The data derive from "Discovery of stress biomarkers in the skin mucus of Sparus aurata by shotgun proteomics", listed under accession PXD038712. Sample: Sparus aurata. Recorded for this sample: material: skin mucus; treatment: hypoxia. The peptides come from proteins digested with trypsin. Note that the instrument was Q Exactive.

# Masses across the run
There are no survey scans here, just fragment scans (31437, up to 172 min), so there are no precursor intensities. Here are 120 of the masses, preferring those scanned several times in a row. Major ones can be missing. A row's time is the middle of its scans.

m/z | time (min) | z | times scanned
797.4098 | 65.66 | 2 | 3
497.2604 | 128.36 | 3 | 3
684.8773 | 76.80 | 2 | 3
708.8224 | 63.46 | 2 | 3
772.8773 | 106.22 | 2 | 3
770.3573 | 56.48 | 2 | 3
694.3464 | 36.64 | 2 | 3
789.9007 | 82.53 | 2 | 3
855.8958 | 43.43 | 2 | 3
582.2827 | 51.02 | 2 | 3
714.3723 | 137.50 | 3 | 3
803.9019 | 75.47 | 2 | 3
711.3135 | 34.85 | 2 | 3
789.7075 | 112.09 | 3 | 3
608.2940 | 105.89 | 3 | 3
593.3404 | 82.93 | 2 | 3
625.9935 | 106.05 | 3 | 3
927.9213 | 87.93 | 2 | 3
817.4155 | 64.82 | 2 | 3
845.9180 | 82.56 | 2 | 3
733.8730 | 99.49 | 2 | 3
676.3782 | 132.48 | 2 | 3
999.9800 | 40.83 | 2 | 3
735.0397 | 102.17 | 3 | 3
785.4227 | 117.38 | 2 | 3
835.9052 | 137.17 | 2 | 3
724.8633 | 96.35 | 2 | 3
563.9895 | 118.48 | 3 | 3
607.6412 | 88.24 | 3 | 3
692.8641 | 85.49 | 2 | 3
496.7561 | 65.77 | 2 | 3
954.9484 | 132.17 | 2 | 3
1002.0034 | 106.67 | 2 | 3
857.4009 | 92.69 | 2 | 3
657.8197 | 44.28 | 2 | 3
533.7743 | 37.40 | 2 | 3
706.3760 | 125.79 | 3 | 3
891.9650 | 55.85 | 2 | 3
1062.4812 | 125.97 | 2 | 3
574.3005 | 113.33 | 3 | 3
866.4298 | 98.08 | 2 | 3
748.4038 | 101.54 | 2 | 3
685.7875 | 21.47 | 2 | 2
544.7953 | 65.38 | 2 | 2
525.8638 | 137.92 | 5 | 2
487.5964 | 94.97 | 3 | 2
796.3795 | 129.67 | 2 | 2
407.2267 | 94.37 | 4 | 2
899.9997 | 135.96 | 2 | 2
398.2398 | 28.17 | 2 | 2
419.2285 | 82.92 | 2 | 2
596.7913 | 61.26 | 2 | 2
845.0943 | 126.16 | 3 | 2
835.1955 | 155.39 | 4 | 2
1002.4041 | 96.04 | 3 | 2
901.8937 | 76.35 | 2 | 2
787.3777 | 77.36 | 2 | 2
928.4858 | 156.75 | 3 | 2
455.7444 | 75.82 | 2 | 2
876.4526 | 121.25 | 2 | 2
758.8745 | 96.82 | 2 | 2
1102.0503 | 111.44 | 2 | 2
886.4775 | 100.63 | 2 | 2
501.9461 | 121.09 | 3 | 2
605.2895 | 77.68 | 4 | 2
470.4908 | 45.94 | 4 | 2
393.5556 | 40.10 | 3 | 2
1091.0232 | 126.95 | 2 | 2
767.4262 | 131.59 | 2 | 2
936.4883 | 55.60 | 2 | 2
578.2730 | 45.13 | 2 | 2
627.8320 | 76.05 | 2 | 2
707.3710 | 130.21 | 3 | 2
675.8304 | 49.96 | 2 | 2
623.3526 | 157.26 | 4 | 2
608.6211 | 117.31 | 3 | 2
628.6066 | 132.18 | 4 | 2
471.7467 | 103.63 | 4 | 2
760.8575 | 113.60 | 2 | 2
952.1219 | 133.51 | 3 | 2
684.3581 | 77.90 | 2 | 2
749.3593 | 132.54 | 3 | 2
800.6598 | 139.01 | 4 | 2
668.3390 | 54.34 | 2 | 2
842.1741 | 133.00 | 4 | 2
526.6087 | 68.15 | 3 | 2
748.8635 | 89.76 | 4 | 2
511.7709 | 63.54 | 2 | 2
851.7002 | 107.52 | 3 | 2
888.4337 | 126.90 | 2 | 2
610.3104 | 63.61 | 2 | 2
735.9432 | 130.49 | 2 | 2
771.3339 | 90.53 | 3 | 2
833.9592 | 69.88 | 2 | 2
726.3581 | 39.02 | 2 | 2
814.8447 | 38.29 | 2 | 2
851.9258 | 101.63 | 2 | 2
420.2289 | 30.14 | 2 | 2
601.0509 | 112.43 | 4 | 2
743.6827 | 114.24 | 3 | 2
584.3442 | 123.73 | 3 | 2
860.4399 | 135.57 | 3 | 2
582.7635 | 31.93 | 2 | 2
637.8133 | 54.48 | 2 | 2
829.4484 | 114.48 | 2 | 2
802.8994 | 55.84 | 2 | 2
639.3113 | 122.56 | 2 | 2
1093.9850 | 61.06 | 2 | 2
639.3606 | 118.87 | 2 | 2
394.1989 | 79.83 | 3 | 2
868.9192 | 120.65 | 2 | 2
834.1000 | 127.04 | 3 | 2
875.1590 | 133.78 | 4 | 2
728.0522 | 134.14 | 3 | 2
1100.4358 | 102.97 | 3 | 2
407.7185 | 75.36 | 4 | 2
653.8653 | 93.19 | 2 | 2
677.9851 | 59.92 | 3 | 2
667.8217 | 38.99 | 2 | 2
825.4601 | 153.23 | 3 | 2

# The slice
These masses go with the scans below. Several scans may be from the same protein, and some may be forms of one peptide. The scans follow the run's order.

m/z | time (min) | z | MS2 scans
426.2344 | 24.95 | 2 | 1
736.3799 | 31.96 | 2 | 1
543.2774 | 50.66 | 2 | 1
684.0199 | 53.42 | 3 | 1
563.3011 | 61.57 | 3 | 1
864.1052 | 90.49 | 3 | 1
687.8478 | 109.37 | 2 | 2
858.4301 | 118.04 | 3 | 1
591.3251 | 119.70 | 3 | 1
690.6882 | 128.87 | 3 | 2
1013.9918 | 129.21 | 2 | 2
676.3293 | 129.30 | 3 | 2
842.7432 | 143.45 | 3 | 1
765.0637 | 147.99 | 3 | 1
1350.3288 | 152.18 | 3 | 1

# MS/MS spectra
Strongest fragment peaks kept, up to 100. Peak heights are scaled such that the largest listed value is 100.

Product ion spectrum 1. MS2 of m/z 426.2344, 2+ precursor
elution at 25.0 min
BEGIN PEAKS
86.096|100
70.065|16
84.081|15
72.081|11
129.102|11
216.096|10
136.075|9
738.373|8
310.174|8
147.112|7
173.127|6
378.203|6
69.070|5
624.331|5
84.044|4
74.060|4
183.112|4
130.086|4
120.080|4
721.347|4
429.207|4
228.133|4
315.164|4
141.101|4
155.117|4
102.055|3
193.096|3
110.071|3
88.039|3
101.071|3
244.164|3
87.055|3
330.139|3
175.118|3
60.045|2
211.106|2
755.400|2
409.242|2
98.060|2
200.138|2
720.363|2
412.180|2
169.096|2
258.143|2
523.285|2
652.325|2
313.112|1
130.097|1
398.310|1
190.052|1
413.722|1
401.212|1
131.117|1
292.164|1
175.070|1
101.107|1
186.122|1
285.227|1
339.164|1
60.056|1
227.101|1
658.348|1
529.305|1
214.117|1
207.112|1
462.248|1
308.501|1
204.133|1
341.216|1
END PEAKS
Fragment ions: imm. L/I at 86.096, imm. K-NH3 at 84.081, imm. V at 72.081, y1-H2O at 129.102, internal-NT at 216.096, imm. Y at 136.075, y6 at 738.373, y2 at 310.174, y1 at 147.112, y5 at 624.331, imm. T at 74.060, y1-NH3 at 130.086, y6-NH3 at 721.347, internal-NTNV at 429.207, b2 at 228.133, internal-TNV at 315.164, imm. N at 87.055, internal-NTN at 330.139, b2-NH3 at 211.106, y3 at 409.242, a2 at 200.138, y6-H2O at 720.363, y4 at 523.285, y2-H2O at 292.164, imm. K at 101.107, internal-NV-CO at 186.122, internal-NV at 214.117
Best hit: INTNVYK, probability 0.99

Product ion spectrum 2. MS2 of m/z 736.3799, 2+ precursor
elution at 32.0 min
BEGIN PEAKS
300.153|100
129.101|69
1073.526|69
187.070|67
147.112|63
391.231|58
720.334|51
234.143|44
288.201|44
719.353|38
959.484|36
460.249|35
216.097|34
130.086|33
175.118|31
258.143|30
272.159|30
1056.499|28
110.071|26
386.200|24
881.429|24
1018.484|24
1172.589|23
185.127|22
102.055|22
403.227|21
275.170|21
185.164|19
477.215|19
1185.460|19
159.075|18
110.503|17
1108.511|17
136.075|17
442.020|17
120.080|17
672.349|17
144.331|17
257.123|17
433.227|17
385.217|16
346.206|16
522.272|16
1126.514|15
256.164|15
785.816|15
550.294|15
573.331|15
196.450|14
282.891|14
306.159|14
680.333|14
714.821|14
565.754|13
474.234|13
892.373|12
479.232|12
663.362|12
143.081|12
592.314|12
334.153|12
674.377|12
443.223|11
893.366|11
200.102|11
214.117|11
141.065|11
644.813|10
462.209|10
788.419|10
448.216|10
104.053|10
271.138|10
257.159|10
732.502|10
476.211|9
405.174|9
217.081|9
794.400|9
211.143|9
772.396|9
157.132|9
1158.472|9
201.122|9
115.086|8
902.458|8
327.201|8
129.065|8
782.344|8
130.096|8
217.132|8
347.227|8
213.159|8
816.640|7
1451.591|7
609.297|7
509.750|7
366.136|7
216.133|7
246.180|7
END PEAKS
Fragment ions: b3 at 300.153, y1-H2O at 129.101, y10 at 1073.526, b2 at 187.070, y1 at 147.112, y9 at 959.484, y4 at 460.249, y1-NH3 at 130.086, y2-NH3 at 258.143, a3 at 272.159, y10-NH3 at 1056.499, y7-NH3++ at 386.200, y11 at 1172.589, imm. E at 102.055, y2 at 275.170, a2 at 159.075, y3 at 346.206, y5 at 573.331, y6 at 674.377, y4-NH3 at 443.223, y7 at 788.419, internal-VNG at 271.138, y2-H2O at 257.159, y8 at 902.458, internal-IVN at 327.201
Best hit: GEIVNGNNTLNAQK, probability 0.99

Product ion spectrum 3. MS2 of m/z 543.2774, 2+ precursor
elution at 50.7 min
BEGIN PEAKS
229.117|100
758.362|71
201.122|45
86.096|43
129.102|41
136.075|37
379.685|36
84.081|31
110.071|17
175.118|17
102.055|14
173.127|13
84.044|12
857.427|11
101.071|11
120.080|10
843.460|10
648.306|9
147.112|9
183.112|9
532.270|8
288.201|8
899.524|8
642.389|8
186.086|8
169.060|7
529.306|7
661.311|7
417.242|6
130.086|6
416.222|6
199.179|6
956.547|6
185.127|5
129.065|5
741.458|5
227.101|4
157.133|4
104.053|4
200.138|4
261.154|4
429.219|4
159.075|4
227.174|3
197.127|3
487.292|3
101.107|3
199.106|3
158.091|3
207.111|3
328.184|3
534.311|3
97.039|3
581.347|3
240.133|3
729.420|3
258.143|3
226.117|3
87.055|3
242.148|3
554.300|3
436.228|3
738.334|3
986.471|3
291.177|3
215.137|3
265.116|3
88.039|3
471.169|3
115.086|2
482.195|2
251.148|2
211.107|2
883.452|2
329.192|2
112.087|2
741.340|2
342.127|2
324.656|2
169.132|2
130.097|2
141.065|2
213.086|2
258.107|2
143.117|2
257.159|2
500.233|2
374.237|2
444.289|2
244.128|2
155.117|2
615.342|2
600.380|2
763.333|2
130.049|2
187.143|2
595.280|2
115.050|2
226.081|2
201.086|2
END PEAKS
Fragment ions: b2 at 229.117, y6 at 758.362, a2 at 201.122, imm. L/I at 86.096, y6++ at 379.685, y1 at 175.118, imm. E at 102.055, imm. E-H2O at 84.044, y7 at 857.427, y4 at 532.270, y2 at 288.201, y5 at 661.311, y3 at 417.242, internal-PE at 227.101, y7++ at 429.219, internal-VP at 197.127, internal-PE-CO at 199.106, y1-NH3 at 158.091, b3 at 328.184, y8 at 986.471, imm. D at 88.039, internal-PEDE at 471.169, b2-H2O at 211.107, imm. R-NH3 at 112.087, y6-NH3 at 741.340, internal-PED at 342.127, internal-VP-CO at 169.132
Best hit: VEVPEDELR, probability 0.99

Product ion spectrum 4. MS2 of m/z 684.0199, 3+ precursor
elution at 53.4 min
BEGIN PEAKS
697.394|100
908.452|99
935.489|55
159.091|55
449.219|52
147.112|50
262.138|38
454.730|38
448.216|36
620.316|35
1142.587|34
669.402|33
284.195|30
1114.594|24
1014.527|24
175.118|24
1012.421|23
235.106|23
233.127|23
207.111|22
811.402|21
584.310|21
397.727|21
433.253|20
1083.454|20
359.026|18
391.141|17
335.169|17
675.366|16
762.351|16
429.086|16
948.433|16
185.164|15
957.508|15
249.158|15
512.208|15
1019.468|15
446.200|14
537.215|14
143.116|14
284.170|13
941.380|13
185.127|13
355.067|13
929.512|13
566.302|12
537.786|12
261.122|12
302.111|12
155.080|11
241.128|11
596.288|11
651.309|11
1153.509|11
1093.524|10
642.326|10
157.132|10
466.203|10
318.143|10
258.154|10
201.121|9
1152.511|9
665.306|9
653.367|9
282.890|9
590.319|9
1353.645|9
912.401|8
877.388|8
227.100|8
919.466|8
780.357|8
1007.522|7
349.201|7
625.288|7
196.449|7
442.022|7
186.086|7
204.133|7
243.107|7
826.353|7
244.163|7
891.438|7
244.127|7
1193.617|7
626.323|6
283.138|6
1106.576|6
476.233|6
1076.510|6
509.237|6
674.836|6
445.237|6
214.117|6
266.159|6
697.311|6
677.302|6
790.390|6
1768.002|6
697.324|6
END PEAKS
Fragment ions: b7 at 697.394, y8 at 908.452, y1 at 147.112, y8++ at 454.730, b11 at 1142.587, a7 at 669.402, a11 at 1114.594, b10 at 1014.527, b5-H2O++ at 233.127, y7 at 811.402, b6 at 584.310, b8++ at 397.727, b9 at 957.508, internal-PGQND at 512.208, internal-PYGQ at 446.200, y2 at 284.170, a9 at 929.512, b6-H2O at 566.302, b2-NH3 at 241.128, y10 at 1093.524, internal-PYG at 318.143, b2 at 258.154, y12 at 1353.645, b7++ at 349.201, internal-PGQNDI at 625.288, y5 at 626.323, internal-GQP at 283.138, y10-NH3 at 1076.510, y2-H2O at 266.159
Best hit: TRPGATLPYGQPGQNDIHK, probability 0.99
Another precursor seems to contribute: GILAADESTGTM[Oxidation]GK/2 at m/z 683.83, with y2 at 204.133, b3 at 284.195, y5 at 509.237, y7 at 697.311, y8 at 826.353, y9 at 941.380, y10 at 1012.421, y11 at 1083.454

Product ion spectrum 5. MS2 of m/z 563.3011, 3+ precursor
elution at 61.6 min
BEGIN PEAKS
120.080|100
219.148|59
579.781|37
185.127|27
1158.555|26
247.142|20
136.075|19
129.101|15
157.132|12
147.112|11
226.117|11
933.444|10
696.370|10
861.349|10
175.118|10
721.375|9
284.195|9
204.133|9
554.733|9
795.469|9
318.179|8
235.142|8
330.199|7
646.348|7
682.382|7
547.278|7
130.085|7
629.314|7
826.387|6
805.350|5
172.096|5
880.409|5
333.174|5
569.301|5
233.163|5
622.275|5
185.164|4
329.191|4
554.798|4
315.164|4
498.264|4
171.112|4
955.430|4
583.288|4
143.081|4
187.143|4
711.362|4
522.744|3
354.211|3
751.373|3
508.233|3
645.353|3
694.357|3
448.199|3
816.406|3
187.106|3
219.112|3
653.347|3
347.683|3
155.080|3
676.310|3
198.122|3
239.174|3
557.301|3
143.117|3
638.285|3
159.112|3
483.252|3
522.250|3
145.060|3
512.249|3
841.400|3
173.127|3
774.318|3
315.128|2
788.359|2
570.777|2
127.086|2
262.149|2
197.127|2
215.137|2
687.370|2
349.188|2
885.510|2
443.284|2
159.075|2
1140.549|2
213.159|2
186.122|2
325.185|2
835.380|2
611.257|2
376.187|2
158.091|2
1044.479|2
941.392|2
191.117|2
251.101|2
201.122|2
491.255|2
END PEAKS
Fragment ions: imm. F at 120.080, a2 at 219.148, y10++ at 579.781, internal-AL at 185.127, y10 at 1158.555, b2 at 247.142, y1-H2O at 129.101, internal-AL-CO at 157.132, y1 at 147.112, internal-PQ at 226.117, y8 at 933.444, y13++ at 721.375, internal-VAL at 284.195, y2 at 204.133, b3 at 318.179, y1-NH3 at 130.085, y11++ at 629.314, y7 at 805.350, y3 at 333.174, internal-LV-CO at 185.164, y3-H2O at 315.164, internal-VA at 171.112, internal-PQKEEV at 711.362, y9-NH3++ at 522.744, internal-PQK at 354.211, y4 at 448.199, y2-NH3 at 187.106, y6 at 676.310, internal-PQ-CO at 198.122, internal-VA-CO at 143.117, internal-PQKE at 483.252, y9-H2O++ at 522.250, y10-H2O++ at 570.777, internal-VP at 197.127, y10-H2O at 1140.549, internal-LV at 213.159, y2-H2O at 186.122, internal-VPQ at 325.185, y9-NH3 at 1044.479
Best hit: FVALVPQKEEVDEGK, probability 0.99

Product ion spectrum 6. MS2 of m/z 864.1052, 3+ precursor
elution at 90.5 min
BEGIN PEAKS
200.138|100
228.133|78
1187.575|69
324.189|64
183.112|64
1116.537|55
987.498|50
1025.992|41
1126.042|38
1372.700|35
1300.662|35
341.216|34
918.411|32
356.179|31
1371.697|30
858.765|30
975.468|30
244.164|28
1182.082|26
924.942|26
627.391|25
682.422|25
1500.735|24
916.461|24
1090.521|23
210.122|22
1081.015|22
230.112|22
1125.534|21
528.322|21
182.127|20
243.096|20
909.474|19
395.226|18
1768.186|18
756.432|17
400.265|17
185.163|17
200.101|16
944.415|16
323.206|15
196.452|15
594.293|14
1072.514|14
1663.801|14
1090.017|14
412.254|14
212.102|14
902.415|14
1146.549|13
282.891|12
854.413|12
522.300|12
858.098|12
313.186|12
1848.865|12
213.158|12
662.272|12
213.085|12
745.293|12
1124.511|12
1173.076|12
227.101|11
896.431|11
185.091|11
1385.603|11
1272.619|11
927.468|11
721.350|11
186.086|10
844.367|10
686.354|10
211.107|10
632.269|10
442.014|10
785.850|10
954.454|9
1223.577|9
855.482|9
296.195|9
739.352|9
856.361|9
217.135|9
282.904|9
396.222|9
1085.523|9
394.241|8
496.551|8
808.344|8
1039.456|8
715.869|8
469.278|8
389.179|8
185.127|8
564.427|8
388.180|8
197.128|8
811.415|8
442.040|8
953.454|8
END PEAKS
Fragment ions: a2 at 200.138, b2 at 228.133, y10 at 1187.575, b3-NH3 at 324.189, y9 at 1116.537, y8 at 987.498, y18++ at 1025.992, y20++ isotope at 1126.042, y12 isotope at 1372.700, y11 at 1300.662, b3 at 341.216, y12 at 1371.697, y17++ at 975.468, y2 at 244.164, y21++ at 1182.082, y16++ at 924.942, y5 at 627.391, y13 at 1500.735, y7 at 916.461, y19++ isotope at 1090.521, b2-H2O at 210.122, y19-H2O++ at 1081.015, internal-QT at 230.112, y20++ at 1125.534, y4 at 528.322, b9-H2O at 909.474, b4-NH3 at 395.226, y6 at 756.432, y3 at 400.265, internal-VL-CO at 185.163, internal-AQ at 200.101, b3-H2O at 323.206, y10++ at 594.293, y14 at 1663.801, y19++ at 1090.017, b4 at 412.254, internal-QT-H2O at 212.102, b5-H2O at 522.300, precursor-H2O+++ at 858.098, internal-LAQ at 313.186, y16 at 1848.865, internal-VL at 213.158, y21-H2O++ at 1173.076, y15++ at 896.431, b12-H2O at 1272.619, internal-GQ at 186.086, y12++ at 686.354, b2-NH3 at 211.107, b4-H2O at 394.241, internal-LA at 185.127, internal-QTTG at 388.180
Best hit: QVLAQTTGQYEALAEAC[Carbamidomethyl]EVQRPK, probability 0.99

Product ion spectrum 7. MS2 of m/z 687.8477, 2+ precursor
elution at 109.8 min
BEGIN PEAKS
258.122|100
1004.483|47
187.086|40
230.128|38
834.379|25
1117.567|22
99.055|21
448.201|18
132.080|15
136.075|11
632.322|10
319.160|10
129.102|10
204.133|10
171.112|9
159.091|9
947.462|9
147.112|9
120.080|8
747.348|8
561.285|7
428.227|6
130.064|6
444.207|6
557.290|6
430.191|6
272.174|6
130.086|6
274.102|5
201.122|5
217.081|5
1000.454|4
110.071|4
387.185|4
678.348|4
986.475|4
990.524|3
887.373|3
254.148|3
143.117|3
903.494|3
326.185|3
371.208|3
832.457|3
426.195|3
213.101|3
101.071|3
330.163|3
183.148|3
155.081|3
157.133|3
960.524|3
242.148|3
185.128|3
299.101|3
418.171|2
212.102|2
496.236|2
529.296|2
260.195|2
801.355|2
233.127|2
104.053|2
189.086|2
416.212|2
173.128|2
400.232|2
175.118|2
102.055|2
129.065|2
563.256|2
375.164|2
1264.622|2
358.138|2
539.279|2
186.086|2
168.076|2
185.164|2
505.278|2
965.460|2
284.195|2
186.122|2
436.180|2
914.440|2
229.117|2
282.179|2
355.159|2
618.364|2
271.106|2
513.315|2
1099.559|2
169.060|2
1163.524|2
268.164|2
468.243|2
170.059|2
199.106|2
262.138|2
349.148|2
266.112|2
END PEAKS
Fragment ions: b2 at 258.122, y10 at 1004.483, a2 at 230.128, y8 at 834.379, y11 at 1117.567, y4 at 448.201, y6 at 632.322, y3 at 319.160, y1-H2O at 129.102, y2 at 204.133, internal-IG at 171.112, imm. W at 159.091, y9 at 947.462, y1 at 147.112, y7 at 747.348, y5 at 561.285, b4 at 428.227, y4-H2O at 430.191, y1-NH3 at 130.086, internal-SDA at 274.102, internal-LS at 201.122, internal-LSDA at 387.185, y10-H2O at 986.475, internal-IG-CO at 143.117, b3 at 371.208, internal-AI-CO at 157.133, internal-AI at 185.128, internal-LS-CO at 173.128, a4 at 400.232, imm. E at 102.055, internal-IGL at 284.195, y2-H2O at 186.122, y11-H2O at 1099.559
Best hit: AWIGLSDAIEDGK, probability 0.99

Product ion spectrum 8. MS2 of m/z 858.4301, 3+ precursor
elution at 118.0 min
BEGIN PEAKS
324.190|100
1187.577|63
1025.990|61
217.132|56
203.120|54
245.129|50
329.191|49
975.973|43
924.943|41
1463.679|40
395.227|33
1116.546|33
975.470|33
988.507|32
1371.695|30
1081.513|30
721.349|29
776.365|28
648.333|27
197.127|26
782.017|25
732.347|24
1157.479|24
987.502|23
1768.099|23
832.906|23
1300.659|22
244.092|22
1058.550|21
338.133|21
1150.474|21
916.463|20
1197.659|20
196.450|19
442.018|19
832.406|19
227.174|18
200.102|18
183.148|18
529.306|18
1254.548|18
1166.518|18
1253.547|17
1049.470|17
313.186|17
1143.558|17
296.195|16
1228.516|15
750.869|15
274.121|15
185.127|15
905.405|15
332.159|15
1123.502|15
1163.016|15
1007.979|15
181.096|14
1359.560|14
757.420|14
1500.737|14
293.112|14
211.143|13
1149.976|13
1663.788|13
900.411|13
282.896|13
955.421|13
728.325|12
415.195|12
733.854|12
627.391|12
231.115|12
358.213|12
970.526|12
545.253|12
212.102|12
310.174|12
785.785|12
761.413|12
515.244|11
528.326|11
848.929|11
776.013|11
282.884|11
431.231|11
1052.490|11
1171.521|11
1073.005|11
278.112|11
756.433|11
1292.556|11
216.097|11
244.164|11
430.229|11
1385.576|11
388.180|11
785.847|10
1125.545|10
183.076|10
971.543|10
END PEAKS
Against scan 6, the neutral mass is about 17.03 Da lighter. Recurring here: scan 6's y11, y12, y13, y14, y16++, y17++, y18++ and y20++. Shifted by that mass: scan 6's b3 to 324.190, b4 to 395.227.
Fragment ions: b3 at 324.190, y10 at 1187.577, y18++ at 1025.990, y17++ isotope at 975.973, y16++ at 924.943, b4 at 395.227, y9 at 1116.546, y17++ at 975.470, y12 at 1371.695, y19-NH3++ at 1081.513, y8 at 987.502, y14++ isotope at 832.906, y11 at 1300.659, y7 at 916.463, y14++ at 832.406, internal-LAQ at 313.186, a3 at 296.195, y13++ at 750.869, y13 at 1500.737, y14 at 1663.788, y5 at 627.391, y4 at 528.326, y6 at 756.433, y2 at 244.164, internal-QTTG at 388.180, y20++ at 1125.545
Best hit: [Gln->pyro-Glu]-QVLAQTTGQYEALAEAC[Carbamidomethyl]EVQRPK, probability 0.99

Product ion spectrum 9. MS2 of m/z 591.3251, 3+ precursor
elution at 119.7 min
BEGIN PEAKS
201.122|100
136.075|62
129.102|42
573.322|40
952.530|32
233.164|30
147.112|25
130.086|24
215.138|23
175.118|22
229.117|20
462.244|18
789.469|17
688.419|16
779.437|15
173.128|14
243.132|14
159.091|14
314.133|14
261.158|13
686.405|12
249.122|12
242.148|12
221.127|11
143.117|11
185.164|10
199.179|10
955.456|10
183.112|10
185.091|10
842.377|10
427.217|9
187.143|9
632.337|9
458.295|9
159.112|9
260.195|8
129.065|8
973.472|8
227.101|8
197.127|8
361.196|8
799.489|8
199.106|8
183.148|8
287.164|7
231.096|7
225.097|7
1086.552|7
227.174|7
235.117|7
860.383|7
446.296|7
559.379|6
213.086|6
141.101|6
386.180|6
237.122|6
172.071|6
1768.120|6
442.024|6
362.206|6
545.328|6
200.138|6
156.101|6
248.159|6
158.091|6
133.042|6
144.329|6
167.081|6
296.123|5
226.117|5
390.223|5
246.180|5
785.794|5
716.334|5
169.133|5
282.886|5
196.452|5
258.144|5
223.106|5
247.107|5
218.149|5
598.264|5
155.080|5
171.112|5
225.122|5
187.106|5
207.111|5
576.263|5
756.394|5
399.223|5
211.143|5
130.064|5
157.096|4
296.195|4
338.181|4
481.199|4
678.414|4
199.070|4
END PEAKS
Fragment ions: y1-H2O at 129.102, y5 at 573.322, y1 at 147.112, y1-NH3 at 130.086, y6 at 686.405, b2 at 249.122, a2 at 221.127, b9-H2O at 955.456, b8-H2O at 842.377, y2 at 260.195, b9 at 973.472, y7 at 799.489, y5++ at 287.164, b10 at 1086.552, b8 at 860.383, b3 at 386.180, b6 at 716.334, b5-NH3 at 598.264
Best hit: TFHTQTGSLLLPSEIK, probability 0.99

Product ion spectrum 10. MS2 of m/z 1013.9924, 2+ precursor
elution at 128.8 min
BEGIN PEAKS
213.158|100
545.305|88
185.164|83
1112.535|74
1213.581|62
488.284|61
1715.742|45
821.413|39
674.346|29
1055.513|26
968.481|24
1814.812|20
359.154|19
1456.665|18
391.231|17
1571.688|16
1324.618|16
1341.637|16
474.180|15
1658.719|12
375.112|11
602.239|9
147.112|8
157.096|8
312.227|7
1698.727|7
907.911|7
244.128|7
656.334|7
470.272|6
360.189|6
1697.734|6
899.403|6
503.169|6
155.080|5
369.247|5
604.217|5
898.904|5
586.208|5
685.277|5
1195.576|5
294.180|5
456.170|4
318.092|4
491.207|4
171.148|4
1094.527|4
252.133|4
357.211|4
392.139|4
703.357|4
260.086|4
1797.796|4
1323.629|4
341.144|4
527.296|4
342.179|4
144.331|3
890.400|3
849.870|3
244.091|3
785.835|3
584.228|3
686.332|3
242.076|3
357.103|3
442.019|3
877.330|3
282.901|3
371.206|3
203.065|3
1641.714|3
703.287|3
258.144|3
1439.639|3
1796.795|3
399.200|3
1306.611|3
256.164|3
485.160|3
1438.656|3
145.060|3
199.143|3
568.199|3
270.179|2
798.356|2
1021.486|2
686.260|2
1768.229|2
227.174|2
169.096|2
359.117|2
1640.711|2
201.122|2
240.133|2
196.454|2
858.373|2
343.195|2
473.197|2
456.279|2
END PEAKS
Fragment ions: b2 at 213.158, y5 at 545.305, a2 at 185.164, y10 at 1112.535, y11 at 1213.581, y4 at 488.284, y16 at 1715.742, y7 at 821.413, y6 at 674.346, y9 at 1055.513, y8 at 968.481, y17 at 1814.812, internal-VGSD at 359.154, y13 at 1456.665, y3 at 391.231, y14 at 1571.688, y12-NH3 at 1324.618, y12 at 1341.637, y15 at 1658.719, internal-GSDD at 375.112, y1 at 147.112, internal-VG at 157.096, b3 at 312.227, y16-NH3 at 1698.727, y17++ at 907.911, internal-VGS at 244.128, y6-H2O at 656.334, y4-H2O at 470.272, y16-H2O at 1697.734, y17-NH3++ at 899.403, internal-GP at 155.080, b4 at 369.247, y17-H2O++ at 898.904, y11-H2O at 1195.576, y2 at 294.180, internal-SDD at 318.092, internal-VV-CO at 171.148, y10-H2O at 1094.527, internal-GPP at 252.133, internal-GSD at 260.086, y17-NH3 at 1797.796, y12-H2O at 1323.629, internal-PPF at 342.179, y16-NH3++ at 849.870, internal-DQ at 244.091, b7 at 686.332, internal-GSD-H2O at 242.076, internal-SD at 203.065, y15-H2O isotope at 1641.714, y13-NH3 at 1439.639, y17-H2O at 1796.795, internal-GPPF at 399.200, internal-VVG at 256.164, y13-H2O at 1438.656, internal-GS at 145.060, internal-VV at 199.143, internal-DDQ at 359.117, y15-H2O at 1640.711, y16++ at 858.373, internal-VVGS at 343.195, b5 at 456.279
Best hit: IVVGSDDQTGSFFEGPPFK, probability 0.99

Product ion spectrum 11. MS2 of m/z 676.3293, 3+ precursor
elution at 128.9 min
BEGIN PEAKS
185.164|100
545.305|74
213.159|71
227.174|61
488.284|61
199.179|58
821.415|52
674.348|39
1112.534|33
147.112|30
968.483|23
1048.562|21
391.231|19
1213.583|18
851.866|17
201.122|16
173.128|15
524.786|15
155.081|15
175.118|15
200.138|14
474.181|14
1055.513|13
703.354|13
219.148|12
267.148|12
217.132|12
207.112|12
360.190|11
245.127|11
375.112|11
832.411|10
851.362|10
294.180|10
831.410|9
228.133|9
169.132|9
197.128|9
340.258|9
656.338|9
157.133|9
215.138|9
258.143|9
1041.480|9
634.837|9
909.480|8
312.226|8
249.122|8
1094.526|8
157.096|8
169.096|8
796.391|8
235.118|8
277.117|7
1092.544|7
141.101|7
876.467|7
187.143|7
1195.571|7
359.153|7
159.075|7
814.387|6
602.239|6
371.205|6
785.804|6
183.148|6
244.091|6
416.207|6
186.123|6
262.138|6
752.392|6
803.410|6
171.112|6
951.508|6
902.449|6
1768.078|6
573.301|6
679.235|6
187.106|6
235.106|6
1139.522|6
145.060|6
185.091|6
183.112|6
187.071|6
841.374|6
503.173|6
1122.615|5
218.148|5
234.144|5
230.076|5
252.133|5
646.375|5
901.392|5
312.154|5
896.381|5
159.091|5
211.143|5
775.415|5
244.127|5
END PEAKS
Same neutral mass as scan 10, at another charge and at about the same time. Shared peaks include that scan's y4, y5, y6, y7, y8, y9, y10 and y11.
Fragment ions: a2 at 185.164, y5 at 545.305, b2 at 213.159, y4 at 488.284, y7 at 821.415, y6 at 674.348, y10 at 1112.534, y1 at 147.112, y8 at 968.483, y3 at 391.231, y11 at 1213.583, internal-GP at 155.081, y9 at 1055.513, internal-PF-CO at 217.132, internal-SF-CO at 207.112, internal-PF at 245.127, internal-GSDD at 375.112, y2 at 294.180, y6-H2O at 656.338, b11-H2O at 1041.480, b3 at 312.226, internal-FE-CO at 249.122, y10-H2O at 1094.526, internal-VG at 157.096, internal-FE at 277.117, y11-H2O at 1195.571, internal-VGSD at 359.153, internal-TG at 159.075, b8 at 814.387, internal-DQ at 244.091, y7-H2O at 803.410, internal-SF at 235.106, internal-GS at 145.060, internal-EG at 187.071, internal-GPP at 252.133, internal-VGS at 244.127
Best hit: IVVGSDDQTGSFFEGPPFK, probability 0.99

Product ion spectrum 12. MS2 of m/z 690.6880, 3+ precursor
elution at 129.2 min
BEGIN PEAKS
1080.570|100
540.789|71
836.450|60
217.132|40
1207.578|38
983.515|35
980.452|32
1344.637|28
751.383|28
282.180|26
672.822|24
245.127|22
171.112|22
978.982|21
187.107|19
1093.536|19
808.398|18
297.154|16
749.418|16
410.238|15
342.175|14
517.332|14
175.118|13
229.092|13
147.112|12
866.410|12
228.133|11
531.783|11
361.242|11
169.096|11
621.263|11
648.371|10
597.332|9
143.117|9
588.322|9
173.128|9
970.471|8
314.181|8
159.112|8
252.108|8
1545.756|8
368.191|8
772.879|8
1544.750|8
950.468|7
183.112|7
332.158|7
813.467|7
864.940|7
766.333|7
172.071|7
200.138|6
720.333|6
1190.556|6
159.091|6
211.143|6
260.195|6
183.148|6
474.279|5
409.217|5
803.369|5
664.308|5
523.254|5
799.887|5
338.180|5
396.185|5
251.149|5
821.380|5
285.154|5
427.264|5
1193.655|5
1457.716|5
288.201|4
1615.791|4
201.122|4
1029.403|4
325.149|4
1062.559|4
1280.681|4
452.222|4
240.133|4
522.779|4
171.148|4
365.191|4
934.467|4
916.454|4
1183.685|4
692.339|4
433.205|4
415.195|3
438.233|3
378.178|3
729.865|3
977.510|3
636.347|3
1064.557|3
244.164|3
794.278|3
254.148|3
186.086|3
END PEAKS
Fragment ions: y9 at 1207.578, y7 at 980.452, y10 at 1344.637, y5 at 751.383, y10++ at 672.822, b2 at 171.112, y17++ at 978.982, y8 at 1093.536, y13++ at 808.398, b4 at 342.175, y1 at 175.118, internal-GGN at 229.092, y6 at 866.410, b3 at 228.133, a2 at 143.117, y4 at 588.322, y17-NH3++ at 970.471, a4 at 314.181, y12 isotope at 1545.756, y12++ at 772.879, y12 at 1544.750, y16++ at 950.468, y14++ at 864.940, a3 at 200.138, y9-NH3 at 1190.556, imm. W at 159.091, y3 at 474.279, internal-ASIH at 409.217, y10-NH3++ at 664.308, y13-NH3++ at 799.887, internal-SIH at 338.180, internal-GNL at 285.154, y11 at 1457.716, y2 at 288.201, y13 at 1615.791, b4-NH3 at 325.149, internal-SIHN at 452.222, internal-IHN at 365.191, b5-NH3 at 438.233, b10 at 977.510
Best hit: LGGNLASIHNINDYNWIR, probability 0.99

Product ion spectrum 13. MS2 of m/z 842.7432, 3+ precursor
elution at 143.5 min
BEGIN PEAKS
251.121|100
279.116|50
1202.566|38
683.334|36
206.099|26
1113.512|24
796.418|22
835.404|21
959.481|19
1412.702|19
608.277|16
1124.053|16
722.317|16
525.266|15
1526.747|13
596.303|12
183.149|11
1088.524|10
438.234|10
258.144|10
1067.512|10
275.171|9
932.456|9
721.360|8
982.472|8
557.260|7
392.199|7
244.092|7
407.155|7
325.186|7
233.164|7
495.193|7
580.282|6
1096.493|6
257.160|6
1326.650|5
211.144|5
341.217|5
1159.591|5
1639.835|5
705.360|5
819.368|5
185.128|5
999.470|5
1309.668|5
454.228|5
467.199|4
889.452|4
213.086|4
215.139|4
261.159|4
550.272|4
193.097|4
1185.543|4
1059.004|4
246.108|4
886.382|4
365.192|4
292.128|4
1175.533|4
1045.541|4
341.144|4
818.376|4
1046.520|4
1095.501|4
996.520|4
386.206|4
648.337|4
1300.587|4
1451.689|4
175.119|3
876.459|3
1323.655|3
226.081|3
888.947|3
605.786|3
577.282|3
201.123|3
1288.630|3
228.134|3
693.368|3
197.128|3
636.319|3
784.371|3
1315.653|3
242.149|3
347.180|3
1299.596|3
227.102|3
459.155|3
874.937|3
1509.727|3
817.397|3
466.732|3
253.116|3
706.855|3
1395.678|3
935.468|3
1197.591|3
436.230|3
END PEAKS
Fragment ions: no assignments
Best hit: no peptide assigned

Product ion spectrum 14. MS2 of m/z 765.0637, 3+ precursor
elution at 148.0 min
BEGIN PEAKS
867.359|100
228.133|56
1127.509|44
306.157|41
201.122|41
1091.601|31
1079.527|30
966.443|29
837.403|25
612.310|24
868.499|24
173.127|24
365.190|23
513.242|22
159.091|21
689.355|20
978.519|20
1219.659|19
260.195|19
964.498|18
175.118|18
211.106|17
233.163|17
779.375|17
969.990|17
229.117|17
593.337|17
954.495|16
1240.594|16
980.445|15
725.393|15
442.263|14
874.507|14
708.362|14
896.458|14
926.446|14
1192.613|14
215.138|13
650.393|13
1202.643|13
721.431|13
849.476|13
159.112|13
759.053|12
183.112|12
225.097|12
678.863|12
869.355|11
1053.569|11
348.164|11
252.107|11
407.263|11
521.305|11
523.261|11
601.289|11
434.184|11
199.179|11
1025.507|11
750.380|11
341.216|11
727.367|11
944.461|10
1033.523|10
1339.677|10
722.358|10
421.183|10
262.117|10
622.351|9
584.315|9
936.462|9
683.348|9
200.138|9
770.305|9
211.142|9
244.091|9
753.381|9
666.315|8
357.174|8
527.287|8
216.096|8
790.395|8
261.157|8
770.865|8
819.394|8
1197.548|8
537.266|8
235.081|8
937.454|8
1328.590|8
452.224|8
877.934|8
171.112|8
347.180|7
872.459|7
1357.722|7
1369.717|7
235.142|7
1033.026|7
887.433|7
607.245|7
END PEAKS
Fragment ions: y7 at 867.359, b2 at 228.133, y9 at 1127.509, y2 at 306.157, internal-PPGFNV at 612.310, internal-PPGFN at 513.242, y1 at 175.118, b2-NH3 at 211.106, b9 at 954.495, y10 at 1240.594, y8 at 980.445, b4 at 442.263, y16++ at 926.446, precursor-H2O+++ at 759.053, b10 at 1053.569, b5-H2O at 521.305, y7++ at 434.184, b3 at 341.216, y18++ at 1033.523, y3 at 421.183, a2 at 200.138, y6 at 770.305, y15++ at 877.934, y5 at 607.245
Best hit: VQITPPGFNVIFLPYADDMR, probability 0.99

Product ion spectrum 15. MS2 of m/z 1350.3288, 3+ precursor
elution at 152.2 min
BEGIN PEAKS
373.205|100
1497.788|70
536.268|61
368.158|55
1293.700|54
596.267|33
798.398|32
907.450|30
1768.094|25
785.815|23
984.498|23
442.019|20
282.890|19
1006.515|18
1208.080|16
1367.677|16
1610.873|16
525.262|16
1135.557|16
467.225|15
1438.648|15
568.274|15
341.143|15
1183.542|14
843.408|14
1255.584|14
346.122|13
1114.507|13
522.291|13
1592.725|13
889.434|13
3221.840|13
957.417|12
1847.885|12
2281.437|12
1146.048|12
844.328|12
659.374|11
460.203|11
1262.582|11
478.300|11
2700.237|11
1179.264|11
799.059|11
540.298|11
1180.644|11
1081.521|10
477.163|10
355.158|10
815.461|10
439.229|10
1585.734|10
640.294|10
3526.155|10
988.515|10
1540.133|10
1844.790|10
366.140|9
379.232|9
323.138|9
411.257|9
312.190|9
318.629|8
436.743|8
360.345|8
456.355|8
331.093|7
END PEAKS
Fragment ions: y3 at 373.205, y13 at 1497.788, y4 at 536.268, b3 at 368.158, y11 at 1293.700, b5 at 596.267, y6 at 798.398, b8 at 907.450, y8 at 984.498, b9 at 1006.515, y14 at 1610.873, internal-PQDAI at 525.262, b10 at 1135.557, b4 at 467.225, a5 at 568.274, internal-DPQ at 341.143, internal-SEE at 346.122, b8-H2O at 889.434, internal-PVLSVY at 659.374, internal-PTIVE at 540.298, internal-MSEE at 477.163, a4 at 439.229, b9-H2O at 988.515, internal-PTIV at 411.257, internal-PTI at 312.190
Best hit: GYFVEPTIVETSDPQDAIMSEEIFGPVLSVYVYPEK, probability 0.90

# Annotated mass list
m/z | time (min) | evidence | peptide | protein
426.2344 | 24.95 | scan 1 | INTNVYK | UQCC2
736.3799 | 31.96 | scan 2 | GEIVNGNNTLNAQK | GGA1
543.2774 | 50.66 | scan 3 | VEVPEDELR | XRCC6
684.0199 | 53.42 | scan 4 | TRPGATLPYGQPGQNDIHK | SHC1
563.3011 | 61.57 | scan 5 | FVALVPQKEEVDEGK | XRCC6
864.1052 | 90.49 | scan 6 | QVLAQTTGQYEALAEAC[Carbamidomethyl]EVQRPK | NIBAN2
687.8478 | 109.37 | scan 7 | AWIGLSDAIEDGK | Galactose-specific lectin nattectin-like (A0A671YZV5)
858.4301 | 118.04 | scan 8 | [Gln->pyro-Glu]-QVLAQTTGQYEALAEAC[Carbamidomethyl]EVQRPK | NIBAN2
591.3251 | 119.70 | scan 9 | TFHTQTGSLLLPSEIK | XRCC6
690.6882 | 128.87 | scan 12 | LGGNLASIHNINDYNWIR | Galactose-specific lectin nattectin-like (A0A671YZV5)
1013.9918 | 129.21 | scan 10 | IVVGSDDQTGSFFEGPPFK | WDR1
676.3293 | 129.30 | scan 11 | IVVGSDDQTGSFFEGPPFK | WDR1
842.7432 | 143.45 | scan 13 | unlabelled | -
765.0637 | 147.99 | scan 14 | VQITPPGFNVIFLPYADDMR | XRCC6
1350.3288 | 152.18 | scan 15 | GYFVEPTIVETSDPQDAIMSEEIFGPVLSVYVYPEK | ALDH4A1

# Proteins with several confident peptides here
- Scans 3, 5, 9 and 14: 4 peptides of DNA helicase (XRCC6, A0A671TZ73). These scans cover residues 324-339, 432-466 and 581-589 of its 634 residues.
- Scans 7 and 12: 2 peptides of Galactose-specific lectin nattectin-like (LOC115585363, A0A671YZV5). These scans cover residues 78-95 and 108-120 of its 176 residues.